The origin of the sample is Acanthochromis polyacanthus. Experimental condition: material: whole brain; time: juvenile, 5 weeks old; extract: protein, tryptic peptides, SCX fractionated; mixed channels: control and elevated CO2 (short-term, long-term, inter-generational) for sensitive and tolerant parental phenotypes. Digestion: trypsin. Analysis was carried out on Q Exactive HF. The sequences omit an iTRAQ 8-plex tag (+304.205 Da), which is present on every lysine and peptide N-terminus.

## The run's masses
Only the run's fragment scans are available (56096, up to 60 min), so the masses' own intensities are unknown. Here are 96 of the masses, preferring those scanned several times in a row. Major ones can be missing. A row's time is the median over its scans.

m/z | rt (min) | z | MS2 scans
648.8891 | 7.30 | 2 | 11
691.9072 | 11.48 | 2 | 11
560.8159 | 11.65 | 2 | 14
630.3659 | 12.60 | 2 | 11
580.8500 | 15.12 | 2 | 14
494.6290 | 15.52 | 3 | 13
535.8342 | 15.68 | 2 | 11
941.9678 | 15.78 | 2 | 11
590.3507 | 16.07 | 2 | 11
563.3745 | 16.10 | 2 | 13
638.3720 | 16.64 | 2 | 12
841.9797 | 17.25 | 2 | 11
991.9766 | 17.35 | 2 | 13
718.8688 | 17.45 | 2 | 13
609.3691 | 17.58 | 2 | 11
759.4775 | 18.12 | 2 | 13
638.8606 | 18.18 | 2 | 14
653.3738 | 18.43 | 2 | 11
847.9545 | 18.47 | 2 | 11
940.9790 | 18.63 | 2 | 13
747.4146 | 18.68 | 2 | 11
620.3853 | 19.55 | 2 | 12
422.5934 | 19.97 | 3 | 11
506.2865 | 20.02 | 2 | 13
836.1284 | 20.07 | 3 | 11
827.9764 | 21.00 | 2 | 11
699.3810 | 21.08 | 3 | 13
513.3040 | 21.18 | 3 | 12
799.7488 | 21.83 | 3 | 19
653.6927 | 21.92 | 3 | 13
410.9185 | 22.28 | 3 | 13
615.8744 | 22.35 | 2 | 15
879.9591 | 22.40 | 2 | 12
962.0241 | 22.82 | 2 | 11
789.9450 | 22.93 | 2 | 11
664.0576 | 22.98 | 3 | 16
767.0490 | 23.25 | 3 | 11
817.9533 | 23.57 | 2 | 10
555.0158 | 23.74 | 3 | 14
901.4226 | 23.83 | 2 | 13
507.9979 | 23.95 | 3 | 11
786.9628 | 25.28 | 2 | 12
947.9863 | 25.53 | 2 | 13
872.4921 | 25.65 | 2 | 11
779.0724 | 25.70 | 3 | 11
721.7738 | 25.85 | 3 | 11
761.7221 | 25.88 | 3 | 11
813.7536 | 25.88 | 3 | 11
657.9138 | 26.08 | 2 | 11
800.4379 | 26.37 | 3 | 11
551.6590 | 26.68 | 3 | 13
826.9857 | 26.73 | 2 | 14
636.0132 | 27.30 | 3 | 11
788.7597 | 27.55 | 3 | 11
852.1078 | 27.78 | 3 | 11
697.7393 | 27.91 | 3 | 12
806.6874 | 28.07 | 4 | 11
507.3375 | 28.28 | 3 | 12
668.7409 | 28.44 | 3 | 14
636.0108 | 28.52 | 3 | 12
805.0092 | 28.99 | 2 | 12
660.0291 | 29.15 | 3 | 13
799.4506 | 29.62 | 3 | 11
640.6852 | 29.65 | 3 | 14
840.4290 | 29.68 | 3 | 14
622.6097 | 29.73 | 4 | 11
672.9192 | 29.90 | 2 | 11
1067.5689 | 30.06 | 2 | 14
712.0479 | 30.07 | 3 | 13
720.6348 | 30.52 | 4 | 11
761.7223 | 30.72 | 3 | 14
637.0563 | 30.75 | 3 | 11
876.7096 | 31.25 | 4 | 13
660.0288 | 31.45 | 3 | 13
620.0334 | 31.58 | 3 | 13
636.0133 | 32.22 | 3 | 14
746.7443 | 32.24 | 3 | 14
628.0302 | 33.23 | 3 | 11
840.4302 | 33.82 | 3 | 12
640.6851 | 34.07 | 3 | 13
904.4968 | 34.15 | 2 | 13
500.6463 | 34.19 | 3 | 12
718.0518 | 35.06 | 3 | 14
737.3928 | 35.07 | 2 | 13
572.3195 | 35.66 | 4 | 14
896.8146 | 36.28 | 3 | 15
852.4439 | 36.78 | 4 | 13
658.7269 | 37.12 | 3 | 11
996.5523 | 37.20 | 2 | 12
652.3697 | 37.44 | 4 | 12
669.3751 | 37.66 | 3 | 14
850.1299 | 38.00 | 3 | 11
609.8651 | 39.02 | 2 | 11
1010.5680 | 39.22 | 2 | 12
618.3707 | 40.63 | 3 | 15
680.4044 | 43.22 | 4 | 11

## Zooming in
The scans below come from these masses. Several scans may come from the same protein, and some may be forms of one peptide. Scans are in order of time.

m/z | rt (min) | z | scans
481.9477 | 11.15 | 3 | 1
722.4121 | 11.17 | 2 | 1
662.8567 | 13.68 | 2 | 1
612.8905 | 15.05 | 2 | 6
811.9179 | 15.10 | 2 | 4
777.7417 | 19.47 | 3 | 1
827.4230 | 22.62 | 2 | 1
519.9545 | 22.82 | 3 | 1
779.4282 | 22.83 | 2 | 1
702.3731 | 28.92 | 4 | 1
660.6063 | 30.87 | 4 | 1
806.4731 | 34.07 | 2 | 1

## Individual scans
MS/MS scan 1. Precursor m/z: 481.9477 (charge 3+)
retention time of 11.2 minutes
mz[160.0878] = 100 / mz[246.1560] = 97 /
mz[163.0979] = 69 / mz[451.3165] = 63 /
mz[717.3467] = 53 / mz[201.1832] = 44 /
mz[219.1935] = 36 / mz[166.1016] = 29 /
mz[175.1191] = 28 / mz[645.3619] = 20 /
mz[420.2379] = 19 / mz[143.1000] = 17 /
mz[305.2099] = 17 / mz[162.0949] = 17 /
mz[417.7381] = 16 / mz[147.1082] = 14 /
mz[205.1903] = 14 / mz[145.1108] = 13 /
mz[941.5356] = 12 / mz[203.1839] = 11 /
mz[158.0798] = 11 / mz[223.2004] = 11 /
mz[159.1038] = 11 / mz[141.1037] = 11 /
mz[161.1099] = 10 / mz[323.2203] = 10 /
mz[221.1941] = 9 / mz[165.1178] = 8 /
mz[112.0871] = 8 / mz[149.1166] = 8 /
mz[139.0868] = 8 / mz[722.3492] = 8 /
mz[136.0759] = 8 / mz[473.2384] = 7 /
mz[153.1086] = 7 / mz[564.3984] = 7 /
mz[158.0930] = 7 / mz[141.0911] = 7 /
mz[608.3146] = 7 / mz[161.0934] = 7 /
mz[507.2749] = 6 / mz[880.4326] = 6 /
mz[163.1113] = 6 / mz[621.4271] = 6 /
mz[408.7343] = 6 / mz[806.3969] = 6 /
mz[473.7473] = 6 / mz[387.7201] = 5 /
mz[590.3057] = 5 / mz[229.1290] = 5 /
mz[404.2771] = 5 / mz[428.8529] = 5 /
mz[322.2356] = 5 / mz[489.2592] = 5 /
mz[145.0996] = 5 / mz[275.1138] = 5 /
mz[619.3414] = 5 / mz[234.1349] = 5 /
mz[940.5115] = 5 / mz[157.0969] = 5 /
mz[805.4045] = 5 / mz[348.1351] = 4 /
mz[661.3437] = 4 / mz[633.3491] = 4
Explained peaks:
| m/z | ion |
|---|---|
| 305.2099 | intact tag |
| 420.2379 | b1 |
| 451.3165 | y1 |
| 489.2592 | b2-H2O |
| 507.2749 | b2 |
| 564.3984 | y2 |
| 590.3057 | b3-H2O |
| 608.3146 | b3 |
| 621.4271 | y3 |
| 722.3492 | b4 |
| 805.4045 | b5-H2O |
| 806.3969 | b5-NH3 |
| 880.4326 | b6 |
Proposed sequence: DSTNTGIK, probability 90%

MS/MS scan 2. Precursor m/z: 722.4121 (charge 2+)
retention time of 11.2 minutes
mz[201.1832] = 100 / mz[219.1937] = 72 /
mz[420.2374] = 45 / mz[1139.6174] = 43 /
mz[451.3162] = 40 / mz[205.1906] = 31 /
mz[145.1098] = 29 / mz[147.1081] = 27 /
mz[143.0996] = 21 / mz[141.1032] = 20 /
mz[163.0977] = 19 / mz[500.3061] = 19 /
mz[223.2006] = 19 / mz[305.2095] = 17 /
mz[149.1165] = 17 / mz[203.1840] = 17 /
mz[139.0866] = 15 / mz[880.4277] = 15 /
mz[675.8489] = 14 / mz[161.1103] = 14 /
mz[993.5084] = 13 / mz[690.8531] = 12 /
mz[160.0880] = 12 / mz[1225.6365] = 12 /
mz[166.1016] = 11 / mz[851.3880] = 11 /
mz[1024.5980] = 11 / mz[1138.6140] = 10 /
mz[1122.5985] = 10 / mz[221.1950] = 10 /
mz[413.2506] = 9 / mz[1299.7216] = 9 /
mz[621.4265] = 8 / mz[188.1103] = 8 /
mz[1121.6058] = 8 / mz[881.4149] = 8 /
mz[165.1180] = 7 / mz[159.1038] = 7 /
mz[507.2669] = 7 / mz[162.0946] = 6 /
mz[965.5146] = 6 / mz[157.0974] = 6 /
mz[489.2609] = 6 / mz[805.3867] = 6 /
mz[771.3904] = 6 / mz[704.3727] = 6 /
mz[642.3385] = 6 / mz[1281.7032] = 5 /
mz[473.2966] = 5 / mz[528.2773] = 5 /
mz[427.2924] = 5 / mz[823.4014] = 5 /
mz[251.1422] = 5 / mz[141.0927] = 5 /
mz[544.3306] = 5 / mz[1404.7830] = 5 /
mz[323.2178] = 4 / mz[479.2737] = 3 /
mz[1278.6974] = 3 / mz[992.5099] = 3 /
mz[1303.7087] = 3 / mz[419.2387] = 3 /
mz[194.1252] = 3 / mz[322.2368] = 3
Same neutral mass as scan 1, in a different charge state and at about the same time. Shared peaks include scan 1's b1, b2, b6, y1 and y3.
Explained peaks:
| m/z | ion |
|---|---|
| 305.2095 | intact tag |
| 420.2374 | b1 |
| 451.3162 | y1 |
| 479.2737 | a2 |
| 489.2609 | b2-H2O |
| 507.2669 | b2 |
| 621.4265 | y3 |
| 805.3867 | b5-H2O |
| 823.4014 | b5 |
| 880.4277 | b6 |
| 965.5146 | a7 |
| 993.5084 | b7 |
| 1024.5980 | y7 |
Proposed sequence: DSTNTGIK, probability 98%

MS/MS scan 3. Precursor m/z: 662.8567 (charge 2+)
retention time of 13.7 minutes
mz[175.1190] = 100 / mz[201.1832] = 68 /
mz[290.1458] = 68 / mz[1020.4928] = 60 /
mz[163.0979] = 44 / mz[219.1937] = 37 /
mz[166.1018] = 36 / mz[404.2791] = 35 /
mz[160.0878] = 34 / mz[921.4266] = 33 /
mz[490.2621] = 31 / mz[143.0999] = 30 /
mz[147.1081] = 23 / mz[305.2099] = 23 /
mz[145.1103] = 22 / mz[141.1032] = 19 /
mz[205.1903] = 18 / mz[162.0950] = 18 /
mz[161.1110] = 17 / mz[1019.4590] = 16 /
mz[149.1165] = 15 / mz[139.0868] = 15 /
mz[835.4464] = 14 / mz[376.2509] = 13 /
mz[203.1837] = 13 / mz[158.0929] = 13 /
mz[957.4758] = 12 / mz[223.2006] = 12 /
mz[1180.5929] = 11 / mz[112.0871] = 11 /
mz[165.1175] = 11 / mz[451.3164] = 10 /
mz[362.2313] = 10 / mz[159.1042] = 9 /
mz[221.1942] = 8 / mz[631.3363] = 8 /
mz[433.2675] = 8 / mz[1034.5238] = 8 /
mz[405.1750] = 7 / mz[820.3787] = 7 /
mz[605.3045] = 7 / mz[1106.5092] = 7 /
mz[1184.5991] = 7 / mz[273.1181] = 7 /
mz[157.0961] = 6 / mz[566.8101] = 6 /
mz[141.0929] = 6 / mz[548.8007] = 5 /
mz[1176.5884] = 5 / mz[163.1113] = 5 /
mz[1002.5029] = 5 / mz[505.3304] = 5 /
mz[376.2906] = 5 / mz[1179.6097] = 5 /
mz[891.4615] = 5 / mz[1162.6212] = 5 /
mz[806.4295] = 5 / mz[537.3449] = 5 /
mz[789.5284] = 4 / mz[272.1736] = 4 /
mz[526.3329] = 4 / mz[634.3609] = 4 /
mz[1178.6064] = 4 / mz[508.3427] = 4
Explained peaks:
| m/z | ion |
|---|---|
| 112.0871 | immonium R-NH3 |
| 158.0929 | y1-NH3 |
| 175.1190 | y1 |
| 273.1181 | y2-NH3 |
| 290.1458 | y2 |
| 305.2099 | intact tag |
| 404.2791 | b1 |
| 490.2621 | y4 |
| 505.3304 | b2 |
| 820.3787 | y7 |
| 835.4464 | b5 |
| 921.4266 | y8 |
Proposed sequence: VTSQDLSDR, probability 99%

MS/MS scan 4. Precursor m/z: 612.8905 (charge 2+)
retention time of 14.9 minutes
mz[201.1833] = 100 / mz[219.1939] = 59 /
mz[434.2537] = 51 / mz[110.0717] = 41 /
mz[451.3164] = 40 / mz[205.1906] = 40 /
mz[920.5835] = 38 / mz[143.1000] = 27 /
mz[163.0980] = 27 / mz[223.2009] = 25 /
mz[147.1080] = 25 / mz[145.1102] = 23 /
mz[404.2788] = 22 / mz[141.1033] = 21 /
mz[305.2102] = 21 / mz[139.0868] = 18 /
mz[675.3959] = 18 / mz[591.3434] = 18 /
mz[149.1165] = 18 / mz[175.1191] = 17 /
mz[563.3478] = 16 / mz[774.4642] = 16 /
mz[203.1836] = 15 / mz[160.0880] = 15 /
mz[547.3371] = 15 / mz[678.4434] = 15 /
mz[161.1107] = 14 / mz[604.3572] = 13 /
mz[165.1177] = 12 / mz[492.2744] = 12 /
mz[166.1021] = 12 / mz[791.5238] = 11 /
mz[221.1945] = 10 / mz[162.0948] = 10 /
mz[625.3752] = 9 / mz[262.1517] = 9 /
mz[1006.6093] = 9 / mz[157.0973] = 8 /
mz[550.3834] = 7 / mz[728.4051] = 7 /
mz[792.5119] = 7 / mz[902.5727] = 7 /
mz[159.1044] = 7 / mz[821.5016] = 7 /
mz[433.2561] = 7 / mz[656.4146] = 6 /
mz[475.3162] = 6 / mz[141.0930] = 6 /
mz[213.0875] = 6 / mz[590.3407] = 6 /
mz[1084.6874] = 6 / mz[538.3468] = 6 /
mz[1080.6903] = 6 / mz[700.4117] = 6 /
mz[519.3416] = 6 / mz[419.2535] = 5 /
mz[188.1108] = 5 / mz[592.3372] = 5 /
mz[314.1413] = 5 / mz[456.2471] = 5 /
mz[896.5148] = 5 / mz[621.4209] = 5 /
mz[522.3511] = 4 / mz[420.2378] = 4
Explained peaks: none made
Proposed sequence: unidentified

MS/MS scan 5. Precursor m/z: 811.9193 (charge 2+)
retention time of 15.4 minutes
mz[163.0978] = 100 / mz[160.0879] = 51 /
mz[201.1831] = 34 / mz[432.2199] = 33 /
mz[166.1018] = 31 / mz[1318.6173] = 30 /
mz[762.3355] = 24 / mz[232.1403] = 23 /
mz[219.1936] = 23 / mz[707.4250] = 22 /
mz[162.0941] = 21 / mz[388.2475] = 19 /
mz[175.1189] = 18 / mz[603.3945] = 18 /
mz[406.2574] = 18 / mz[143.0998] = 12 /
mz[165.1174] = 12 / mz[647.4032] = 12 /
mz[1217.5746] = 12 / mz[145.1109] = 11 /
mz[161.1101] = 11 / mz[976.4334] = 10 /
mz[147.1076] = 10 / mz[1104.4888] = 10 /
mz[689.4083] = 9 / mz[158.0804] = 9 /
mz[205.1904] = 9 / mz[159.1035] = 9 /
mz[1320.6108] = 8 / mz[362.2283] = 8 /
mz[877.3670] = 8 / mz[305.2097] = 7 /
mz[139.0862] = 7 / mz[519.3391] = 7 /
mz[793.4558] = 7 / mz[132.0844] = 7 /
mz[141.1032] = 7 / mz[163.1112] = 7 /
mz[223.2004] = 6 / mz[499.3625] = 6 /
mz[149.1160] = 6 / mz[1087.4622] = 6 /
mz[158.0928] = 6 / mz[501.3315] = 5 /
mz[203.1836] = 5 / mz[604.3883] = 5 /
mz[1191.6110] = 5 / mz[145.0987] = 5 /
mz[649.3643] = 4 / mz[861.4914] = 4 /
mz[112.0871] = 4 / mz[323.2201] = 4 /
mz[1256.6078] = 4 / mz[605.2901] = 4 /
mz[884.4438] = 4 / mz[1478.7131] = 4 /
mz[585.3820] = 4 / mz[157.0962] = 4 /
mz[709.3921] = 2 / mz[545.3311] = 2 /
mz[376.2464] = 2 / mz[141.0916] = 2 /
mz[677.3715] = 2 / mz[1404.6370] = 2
Explained peaks:
| m/z | ion |
|---|---|
| 112.0871 | immonium R-NH3 |
| 158.0928 | y1-NH3 |
| 175.1189 | y1 |
| 232.1403 | y2 |
| 305.2097 | intact tag |
| 406.2574 | b1 |
| 432.2199 | y4 |
| 501.3315 | b2-H2O |
| 519.3391 | b2 |
| 647.4032 | b3 |
| 762.3355 | y7 |
| 861.4914 | b5 |
| 877.3670 | y8 |
| 976.4334 | y9 |
| 1087.4622 | y10-NH3 |
| 1104.4888 | y10 |
| 1191.6110 | b8 |
| 1217.5746 | y11 |
Proposed sequence: TIQVDNTDAEGR, probability 99%

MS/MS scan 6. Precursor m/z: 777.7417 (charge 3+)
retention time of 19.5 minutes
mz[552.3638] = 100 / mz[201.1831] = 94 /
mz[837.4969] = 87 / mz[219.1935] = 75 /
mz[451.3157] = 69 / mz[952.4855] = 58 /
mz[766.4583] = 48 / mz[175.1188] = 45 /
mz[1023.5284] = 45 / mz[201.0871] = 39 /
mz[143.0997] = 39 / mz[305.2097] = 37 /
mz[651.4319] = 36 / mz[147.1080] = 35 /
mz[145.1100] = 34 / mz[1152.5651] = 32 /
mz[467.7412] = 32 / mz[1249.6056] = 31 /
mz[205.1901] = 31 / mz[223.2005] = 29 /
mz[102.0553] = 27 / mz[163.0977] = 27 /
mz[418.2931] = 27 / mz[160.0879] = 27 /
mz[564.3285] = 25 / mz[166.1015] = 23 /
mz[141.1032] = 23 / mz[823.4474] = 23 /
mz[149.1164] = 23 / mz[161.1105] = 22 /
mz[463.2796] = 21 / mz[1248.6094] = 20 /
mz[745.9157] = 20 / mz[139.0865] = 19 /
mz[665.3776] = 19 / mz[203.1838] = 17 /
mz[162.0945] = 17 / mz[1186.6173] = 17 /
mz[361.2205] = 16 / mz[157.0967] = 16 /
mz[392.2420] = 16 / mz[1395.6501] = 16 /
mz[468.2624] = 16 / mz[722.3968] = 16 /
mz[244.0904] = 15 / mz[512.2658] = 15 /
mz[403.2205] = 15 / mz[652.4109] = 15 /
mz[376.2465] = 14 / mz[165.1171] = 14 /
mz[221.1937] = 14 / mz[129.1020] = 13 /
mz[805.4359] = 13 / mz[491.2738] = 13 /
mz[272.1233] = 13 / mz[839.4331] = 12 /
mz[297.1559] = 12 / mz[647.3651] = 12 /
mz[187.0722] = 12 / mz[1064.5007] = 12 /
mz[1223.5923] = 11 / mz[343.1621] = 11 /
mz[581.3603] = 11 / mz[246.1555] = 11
Explained peaks:
| m/z | ion |
|---|---|
| 102.0553 | immonium E |
| 244.0904 | int. ADG |
| 272.1233 | int. AEA |
| 305.2097 | intact tag |
| 343.1621 | int. ADGV |
| 392.2420 | b1 |
| 451.3157 | y1 |
| 463.2796 | b2 |
| 552.3638 | y2 |
| 564.3285 | b3 |
| 647.3651 | b4-H2O |
| 651.4319 | y3 |
| 665.3776 | b4 |
| 722.3968 | b5 |
| 766.4583 | y4 |
| 805.4359 | b6-H2O |
| 823.4474 | b6 |
| 837.4969 | y5 |
| 952.4855 | b7 |
| 1023.5284 | b8 |
| 1152.5651 | b9 |
| 1223.5923 | b10 |
| 1395.6501 | b12 |
Proposed sequence: SATTGTEAEADGVADVTK, probability 99%

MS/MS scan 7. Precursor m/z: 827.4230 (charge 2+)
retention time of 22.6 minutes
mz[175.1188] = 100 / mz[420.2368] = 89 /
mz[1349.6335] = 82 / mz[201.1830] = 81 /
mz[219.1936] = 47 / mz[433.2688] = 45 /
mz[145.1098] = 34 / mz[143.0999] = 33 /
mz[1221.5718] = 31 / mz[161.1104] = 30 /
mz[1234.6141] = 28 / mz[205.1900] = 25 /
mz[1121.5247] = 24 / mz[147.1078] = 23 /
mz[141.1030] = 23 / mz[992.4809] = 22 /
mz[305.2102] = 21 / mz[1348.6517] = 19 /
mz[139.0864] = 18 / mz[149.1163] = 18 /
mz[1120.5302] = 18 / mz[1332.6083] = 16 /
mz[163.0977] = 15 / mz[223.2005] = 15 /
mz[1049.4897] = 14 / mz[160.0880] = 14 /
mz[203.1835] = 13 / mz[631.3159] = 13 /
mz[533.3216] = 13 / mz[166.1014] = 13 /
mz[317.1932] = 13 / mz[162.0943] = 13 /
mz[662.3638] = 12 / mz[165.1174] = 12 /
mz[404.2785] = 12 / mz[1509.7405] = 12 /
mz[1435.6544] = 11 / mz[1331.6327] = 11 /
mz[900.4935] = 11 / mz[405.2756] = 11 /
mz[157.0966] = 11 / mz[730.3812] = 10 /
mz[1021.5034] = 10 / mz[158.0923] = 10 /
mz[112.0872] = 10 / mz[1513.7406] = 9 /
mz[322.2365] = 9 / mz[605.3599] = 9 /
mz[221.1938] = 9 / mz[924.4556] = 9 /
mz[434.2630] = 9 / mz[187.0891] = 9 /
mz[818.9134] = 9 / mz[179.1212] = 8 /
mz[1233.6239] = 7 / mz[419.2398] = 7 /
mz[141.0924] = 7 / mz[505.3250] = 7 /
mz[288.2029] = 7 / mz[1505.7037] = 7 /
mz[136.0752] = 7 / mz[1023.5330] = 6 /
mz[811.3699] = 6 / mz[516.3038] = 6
Explained peaks:
| m/z | ion |
|---|---|
| 112.0872 | immonium R-NH3 |
| 158.0923 | y1-NH3 |
| 175.1188 | y1 |
| 305.2102 | intact tag |
| 420.2368 | b1 |
| 505.3250 | a2 |
| 533.3216 | b2 |
| 662.3638 | b3 |
| 818.9134 | prec-NH3++ |
| 992.4809 | y9 |
| 1021.5034 | b7 |
| 1121.5247 | y10 |
| 1234.6141 | y11 |
Proposed sequence: DIEGSSQVLMDR, probability 90%

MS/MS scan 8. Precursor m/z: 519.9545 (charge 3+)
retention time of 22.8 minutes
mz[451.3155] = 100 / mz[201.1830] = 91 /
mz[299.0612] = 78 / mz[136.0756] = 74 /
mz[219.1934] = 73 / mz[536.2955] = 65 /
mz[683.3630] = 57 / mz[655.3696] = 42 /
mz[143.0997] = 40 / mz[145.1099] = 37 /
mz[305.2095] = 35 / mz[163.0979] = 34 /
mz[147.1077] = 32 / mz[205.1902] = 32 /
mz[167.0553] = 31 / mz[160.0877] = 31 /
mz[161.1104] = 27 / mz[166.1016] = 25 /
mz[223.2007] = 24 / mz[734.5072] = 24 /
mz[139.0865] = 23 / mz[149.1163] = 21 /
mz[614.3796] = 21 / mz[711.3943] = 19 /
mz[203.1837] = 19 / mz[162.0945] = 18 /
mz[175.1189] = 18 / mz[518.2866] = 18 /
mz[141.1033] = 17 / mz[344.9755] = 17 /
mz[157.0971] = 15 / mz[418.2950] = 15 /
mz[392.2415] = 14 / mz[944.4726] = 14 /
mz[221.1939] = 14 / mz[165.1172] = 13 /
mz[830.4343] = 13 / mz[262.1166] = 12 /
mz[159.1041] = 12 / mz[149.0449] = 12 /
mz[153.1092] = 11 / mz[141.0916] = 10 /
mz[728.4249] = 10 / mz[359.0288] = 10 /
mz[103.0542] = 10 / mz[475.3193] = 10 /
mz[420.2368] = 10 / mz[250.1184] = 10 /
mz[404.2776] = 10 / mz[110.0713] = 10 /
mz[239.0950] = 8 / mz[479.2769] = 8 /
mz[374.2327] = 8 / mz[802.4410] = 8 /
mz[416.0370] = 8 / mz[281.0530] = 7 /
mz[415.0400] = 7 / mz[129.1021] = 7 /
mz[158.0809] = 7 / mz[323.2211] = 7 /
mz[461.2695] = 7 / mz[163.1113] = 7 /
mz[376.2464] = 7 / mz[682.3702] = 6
Explained peaks:
| m/z | ion |
|---|---|
| 136.0756 | immonium Y |
| 305.2095 | intact tag |
| 392.2415 | b1 |
| 451.3155 | y1 |
| 461.2695 | b2-H2O |
| 479.2769 | b2 |
| 518.2866 | b3-H2O |
| 536.2955 | b3 |
| 614.3796 | y2 |
| 655.3696 | a4 |
| 683.3630 | b4 |
| 711.3943 | y3-NH3 |
| 728.4249 | y3 |
| 802.4410 | a5 |
| 830.4343 | b5 |
| 944.4726 | b6 |
Proposed sequence: SSGFFNYK, probability 99%

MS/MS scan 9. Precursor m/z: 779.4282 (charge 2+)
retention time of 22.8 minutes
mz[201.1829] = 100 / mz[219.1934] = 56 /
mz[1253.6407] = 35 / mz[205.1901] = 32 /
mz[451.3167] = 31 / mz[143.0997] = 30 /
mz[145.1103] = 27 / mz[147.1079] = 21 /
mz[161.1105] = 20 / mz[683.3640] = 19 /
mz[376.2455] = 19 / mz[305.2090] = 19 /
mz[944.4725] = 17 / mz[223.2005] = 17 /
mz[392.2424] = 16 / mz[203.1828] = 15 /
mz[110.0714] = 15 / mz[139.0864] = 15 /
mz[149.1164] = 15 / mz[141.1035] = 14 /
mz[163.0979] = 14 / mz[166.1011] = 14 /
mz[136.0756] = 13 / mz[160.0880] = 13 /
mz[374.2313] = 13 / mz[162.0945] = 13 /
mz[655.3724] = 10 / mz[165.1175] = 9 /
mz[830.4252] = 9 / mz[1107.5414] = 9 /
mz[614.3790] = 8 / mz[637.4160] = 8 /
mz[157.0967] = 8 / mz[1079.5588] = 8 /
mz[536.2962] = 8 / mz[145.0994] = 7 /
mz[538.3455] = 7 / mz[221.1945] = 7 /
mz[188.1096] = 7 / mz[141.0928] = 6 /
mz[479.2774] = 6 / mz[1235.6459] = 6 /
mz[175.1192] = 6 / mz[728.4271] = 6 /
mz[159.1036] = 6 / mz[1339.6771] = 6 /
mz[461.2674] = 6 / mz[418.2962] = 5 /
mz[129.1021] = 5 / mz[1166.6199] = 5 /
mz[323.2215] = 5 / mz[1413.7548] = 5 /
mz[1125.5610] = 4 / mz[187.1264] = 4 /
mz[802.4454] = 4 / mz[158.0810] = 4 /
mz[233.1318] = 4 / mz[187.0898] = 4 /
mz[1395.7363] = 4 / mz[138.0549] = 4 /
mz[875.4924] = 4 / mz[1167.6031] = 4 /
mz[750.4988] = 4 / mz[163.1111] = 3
The same neutral mass as scan 8, in a different charge state and at about the same time. The peaks in common include scan 8's b2, b3, b4, b5, b6, y1, y2 and y3.
Explained peaks:
| m/z | ion |
|---|---|
| 136.0756 | immonium Y |
| 305.2090 | intact tag |
| 392.2424 | b1 |
| 451.3167 | y1 |
| 461.2674 | b2-H2O |
| 479.2774 | b2 |
| 536.2962 | b3 |
| 614.3790 | y2 |
| 655.3724 | a4 |
| 683.3640 | b4 |
| 728.4271 | y3 |
| 830.4252 | b5 |
| 875.4924 | y4 |
| 944.4725 | b6 |
| 1107.5414 | b7 |
| 1166.6199 | y7 |
Proposed sequence: SSGFFNYK, probability 99%

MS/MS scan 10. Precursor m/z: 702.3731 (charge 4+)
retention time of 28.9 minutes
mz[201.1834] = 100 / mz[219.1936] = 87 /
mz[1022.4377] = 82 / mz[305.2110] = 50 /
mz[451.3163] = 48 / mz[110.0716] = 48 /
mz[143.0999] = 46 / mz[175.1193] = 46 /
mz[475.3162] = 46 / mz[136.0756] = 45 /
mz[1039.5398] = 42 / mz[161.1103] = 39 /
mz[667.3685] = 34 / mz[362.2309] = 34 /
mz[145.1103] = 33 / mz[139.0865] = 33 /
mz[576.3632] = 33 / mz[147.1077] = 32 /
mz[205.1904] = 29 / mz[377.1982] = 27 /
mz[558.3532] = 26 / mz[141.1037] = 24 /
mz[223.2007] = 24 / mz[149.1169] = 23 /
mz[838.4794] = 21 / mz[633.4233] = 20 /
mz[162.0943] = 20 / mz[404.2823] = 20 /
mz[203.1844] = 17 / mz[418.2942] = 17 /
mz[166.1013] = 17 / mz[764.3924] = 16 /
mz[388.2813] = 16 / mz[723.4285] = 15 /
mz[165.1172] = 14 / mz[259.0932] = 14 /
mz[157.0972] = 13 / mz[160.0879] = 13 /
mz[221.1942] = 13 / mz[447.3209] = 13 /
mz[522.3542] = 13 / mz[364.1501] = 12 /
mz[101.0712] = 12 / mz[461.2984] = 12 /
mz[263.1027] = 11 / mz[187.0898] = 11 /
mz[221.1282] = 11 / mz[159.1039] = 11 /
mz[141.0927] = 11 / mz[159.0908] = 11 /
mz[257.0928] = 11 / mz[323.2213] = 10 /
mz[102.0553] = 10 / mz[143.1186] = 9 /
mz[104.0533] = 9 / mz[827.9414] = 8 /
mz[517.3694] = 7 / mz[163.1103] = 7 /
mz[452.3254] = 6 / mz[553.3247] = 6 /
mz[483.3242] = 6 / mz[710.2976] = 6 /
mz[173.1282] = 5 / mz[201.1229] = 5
Explained peaks:
| m/z | ion |
|---|---|
| 101.0712 | immonium Q |
| 104.0533 | immonium M |
| 175.1193 | y1 |
| 305.2110 | intact tag |
| 362.2309 | b1 |
| 364.1501 | int. TFD |
| 377.1982 | y3 |
| 447.3209 | a2 |
| 475.3162 | b2 |
| 558.3532 | b3-H2O |
| 576.3632 | b3 |
| 633.4233 | int. SLK |
| 710.2976 | y6 |
| 723.4285 | b4 |
| 827.9414 | y12++ |
| 1022.4377 | y9 |
| 1039.5398 | b8 |
Proposed sequence: GITFDSGGISLKPSQSMDAMR, probability 99%

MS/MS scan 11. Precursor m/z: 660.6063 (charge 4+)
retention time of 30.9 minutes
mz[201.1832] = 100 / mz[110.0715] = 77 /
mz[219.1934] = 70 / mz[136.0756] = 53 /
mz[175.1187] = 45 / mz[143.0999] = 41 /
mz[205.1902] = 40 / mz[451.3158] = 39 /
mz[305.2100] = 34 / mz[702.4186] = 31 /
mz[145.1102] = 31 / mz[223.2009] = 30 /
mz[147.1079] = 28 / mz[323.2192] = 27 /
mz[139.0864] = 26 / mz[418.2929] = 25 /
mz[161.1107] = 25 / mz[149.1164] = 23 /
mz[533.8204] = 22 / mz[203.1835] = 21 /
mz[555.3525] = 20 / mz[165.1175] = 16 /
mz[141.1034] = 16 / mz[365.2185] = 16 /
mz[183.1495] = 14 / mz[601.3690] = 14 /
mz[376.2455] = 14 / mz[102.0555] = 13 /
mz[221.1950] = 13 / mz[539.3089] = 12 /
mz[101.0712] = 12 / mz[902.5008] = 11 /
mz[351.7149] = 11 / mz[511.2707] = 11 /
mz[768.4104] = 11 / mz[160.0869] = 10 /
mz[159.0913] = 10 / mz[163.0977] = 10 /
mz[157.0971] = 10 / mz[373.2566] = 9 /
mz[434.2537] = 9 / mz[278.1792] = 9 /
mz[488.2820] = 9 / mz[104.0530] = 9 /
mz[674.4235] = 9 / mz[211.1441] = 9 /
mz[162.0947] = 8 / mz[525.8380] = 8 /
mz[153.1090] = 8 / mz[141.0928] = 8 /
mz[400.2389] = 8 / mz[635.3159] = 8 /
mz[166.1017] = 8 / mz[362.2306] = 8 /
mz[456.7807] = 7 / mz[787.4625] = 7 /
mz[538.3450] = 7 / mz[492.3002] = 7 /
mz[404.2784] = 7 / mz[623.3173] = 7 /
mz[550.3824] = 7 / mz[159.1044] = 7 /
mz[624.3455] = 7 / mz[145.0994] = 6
Explained peaks:
| m/z | ion |
|---|---|
| 101.0712 | immonium Q |
| 102.0555 | immonium E |
| 104.0530 | immonium M |
| 110.0715 | immonium H |
| 175.1187 | y1 |
| 305.2100 | intact tag |
| 404.2784 | b1 |
| 511.2707 | y4 |
| 525.8380 | b4++ |
| 624.3455 | y5 |
| 768.4104 | y7 |
Proposed sequence: VKDVLMEFDADGSLAQHR, probability 90%

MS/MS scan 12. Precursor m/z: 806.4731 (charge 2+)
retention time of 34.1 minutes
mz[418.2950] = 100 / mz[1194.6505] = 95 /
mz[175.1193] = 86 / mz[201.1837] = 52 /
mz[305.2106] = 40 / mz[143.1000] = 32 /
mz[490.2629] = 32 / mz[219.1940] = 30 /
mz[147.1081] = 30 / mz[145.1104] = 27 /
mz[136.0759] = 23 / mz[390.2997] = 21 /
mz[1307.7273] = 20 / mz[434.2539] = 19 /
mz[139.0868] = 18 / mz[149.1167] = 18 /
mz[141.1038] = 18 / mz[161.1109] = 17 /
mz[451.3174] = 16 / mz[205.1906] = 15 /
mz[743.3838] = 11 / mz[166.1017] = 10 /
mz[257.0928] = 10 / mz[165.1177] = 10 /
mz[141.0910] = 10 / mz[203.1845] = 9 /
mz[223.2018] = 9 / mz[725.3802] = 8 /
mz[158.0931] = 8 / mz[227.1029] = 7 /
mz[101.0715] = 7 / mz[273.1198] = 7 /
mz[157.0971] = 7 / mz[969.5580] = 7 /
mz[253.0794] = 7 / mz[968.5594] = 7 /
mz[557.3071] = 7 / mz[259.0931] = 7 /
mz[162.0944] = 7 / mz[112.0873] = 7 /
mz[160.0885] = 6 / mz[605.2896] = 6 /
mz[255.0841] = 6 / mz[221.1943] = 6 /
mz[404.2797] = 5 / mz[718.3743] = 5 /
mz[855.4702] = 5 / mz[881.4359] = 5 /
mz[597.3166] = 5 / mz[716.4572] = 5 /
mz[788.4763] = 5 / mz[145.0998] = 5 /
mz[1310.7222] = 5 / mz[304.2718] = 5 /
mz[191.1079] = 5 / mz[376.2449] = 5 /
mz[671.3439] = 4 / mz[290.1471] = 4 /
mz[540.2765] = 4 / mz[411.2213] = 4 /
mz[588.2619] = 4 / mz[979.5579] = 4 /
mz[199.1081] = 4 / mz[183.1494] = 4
Explained peaks:
| m/z | ion |
|---|---|
| 112.0873 | immonium R-NH3 |
| 158.0931 | y1-NH3 |
| 175.1193 | y1 |
| 273.1198 | y2-NH3 |
| 290.1471 | y2 |
| 305.2106 | intact tag |
| 390.2997 | a1 |
| 418.2950 | b1 |
| 540.2765 | y5-NH3 |
| 557.3071 | y5 |
| 671.3439 | y6 |
| 855.4702 | y8 |
| 968.5594 | y9 |
| 969.5580 | y9 iso1 |
| 1194.6505 | y11 |
Proposed sequence: IPELAINPLGDR, probability 99%

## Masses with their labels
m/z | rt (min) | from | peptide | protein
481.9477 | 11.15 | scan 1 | DSTNTGIK | METAP2
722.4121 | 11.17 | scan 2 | DSTNTGIK | METAP2
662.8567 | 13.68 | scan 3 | VTSQDLSDR | Diacylglycerol kinase (A0A3Q1GPJ6)
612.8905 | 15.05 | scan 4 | unassigned | -
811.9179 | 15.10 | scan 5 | TIQVDNTDAEGR | Cytosol aminopeptidase (A0A3Q1GEF9)
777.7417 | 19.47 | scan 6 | SATTGTEAEADGVADVTK | METAP2
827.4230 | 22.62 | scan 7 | DIEGSSQVLMDR | Diacylglycerol kinase (A0A3Q1GPJ6)
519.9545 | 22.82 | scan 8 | SSGFFNYK | Diacylglycerol kinase (A0A3Q1GPJ6)
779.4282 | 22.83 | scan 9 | SSGFFNYK | Diacylglycerol kinase (A0A3Q1GPJ6)
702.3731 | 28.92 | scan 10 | GITFDSGGISLKPSQSMDAMR | Cytosol aminopeptidase (A0A3Q1GEF9)
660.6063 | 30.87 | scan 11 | VKDVLMEFDADGSLAQHR | Diacylglycerol kinase (A0A3Q1GPJ6)
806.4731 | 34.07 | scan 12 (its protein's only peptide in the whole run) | IPELAINPLGDR | Calcineurin-like EF-hand protein 1 (A0A3Q1GKJ1) (rests on one peptide)

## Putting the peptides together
- Scans 1, 2 and 6: 2 peptides of Methionine aminopeptidase 2 (METAP2, A0A3Q1F228). These scans cover residues 46-63 and 276-283 of its 472 residues.
- Scans 3, 7, 8, 9 and 11: 4 peptides of Diacylglycerol kinase (A0A3Q1GPJ6). These scans cover residues 31-48, 490-501, 642-650 and 724-731 of its 731 residues.
- Scans 5 and 10: 2 peptides of Cytosol aminopeptidase (A0A3Q1GEF9). These scans cover residues 281-301 and 355-366 of its 517 residues.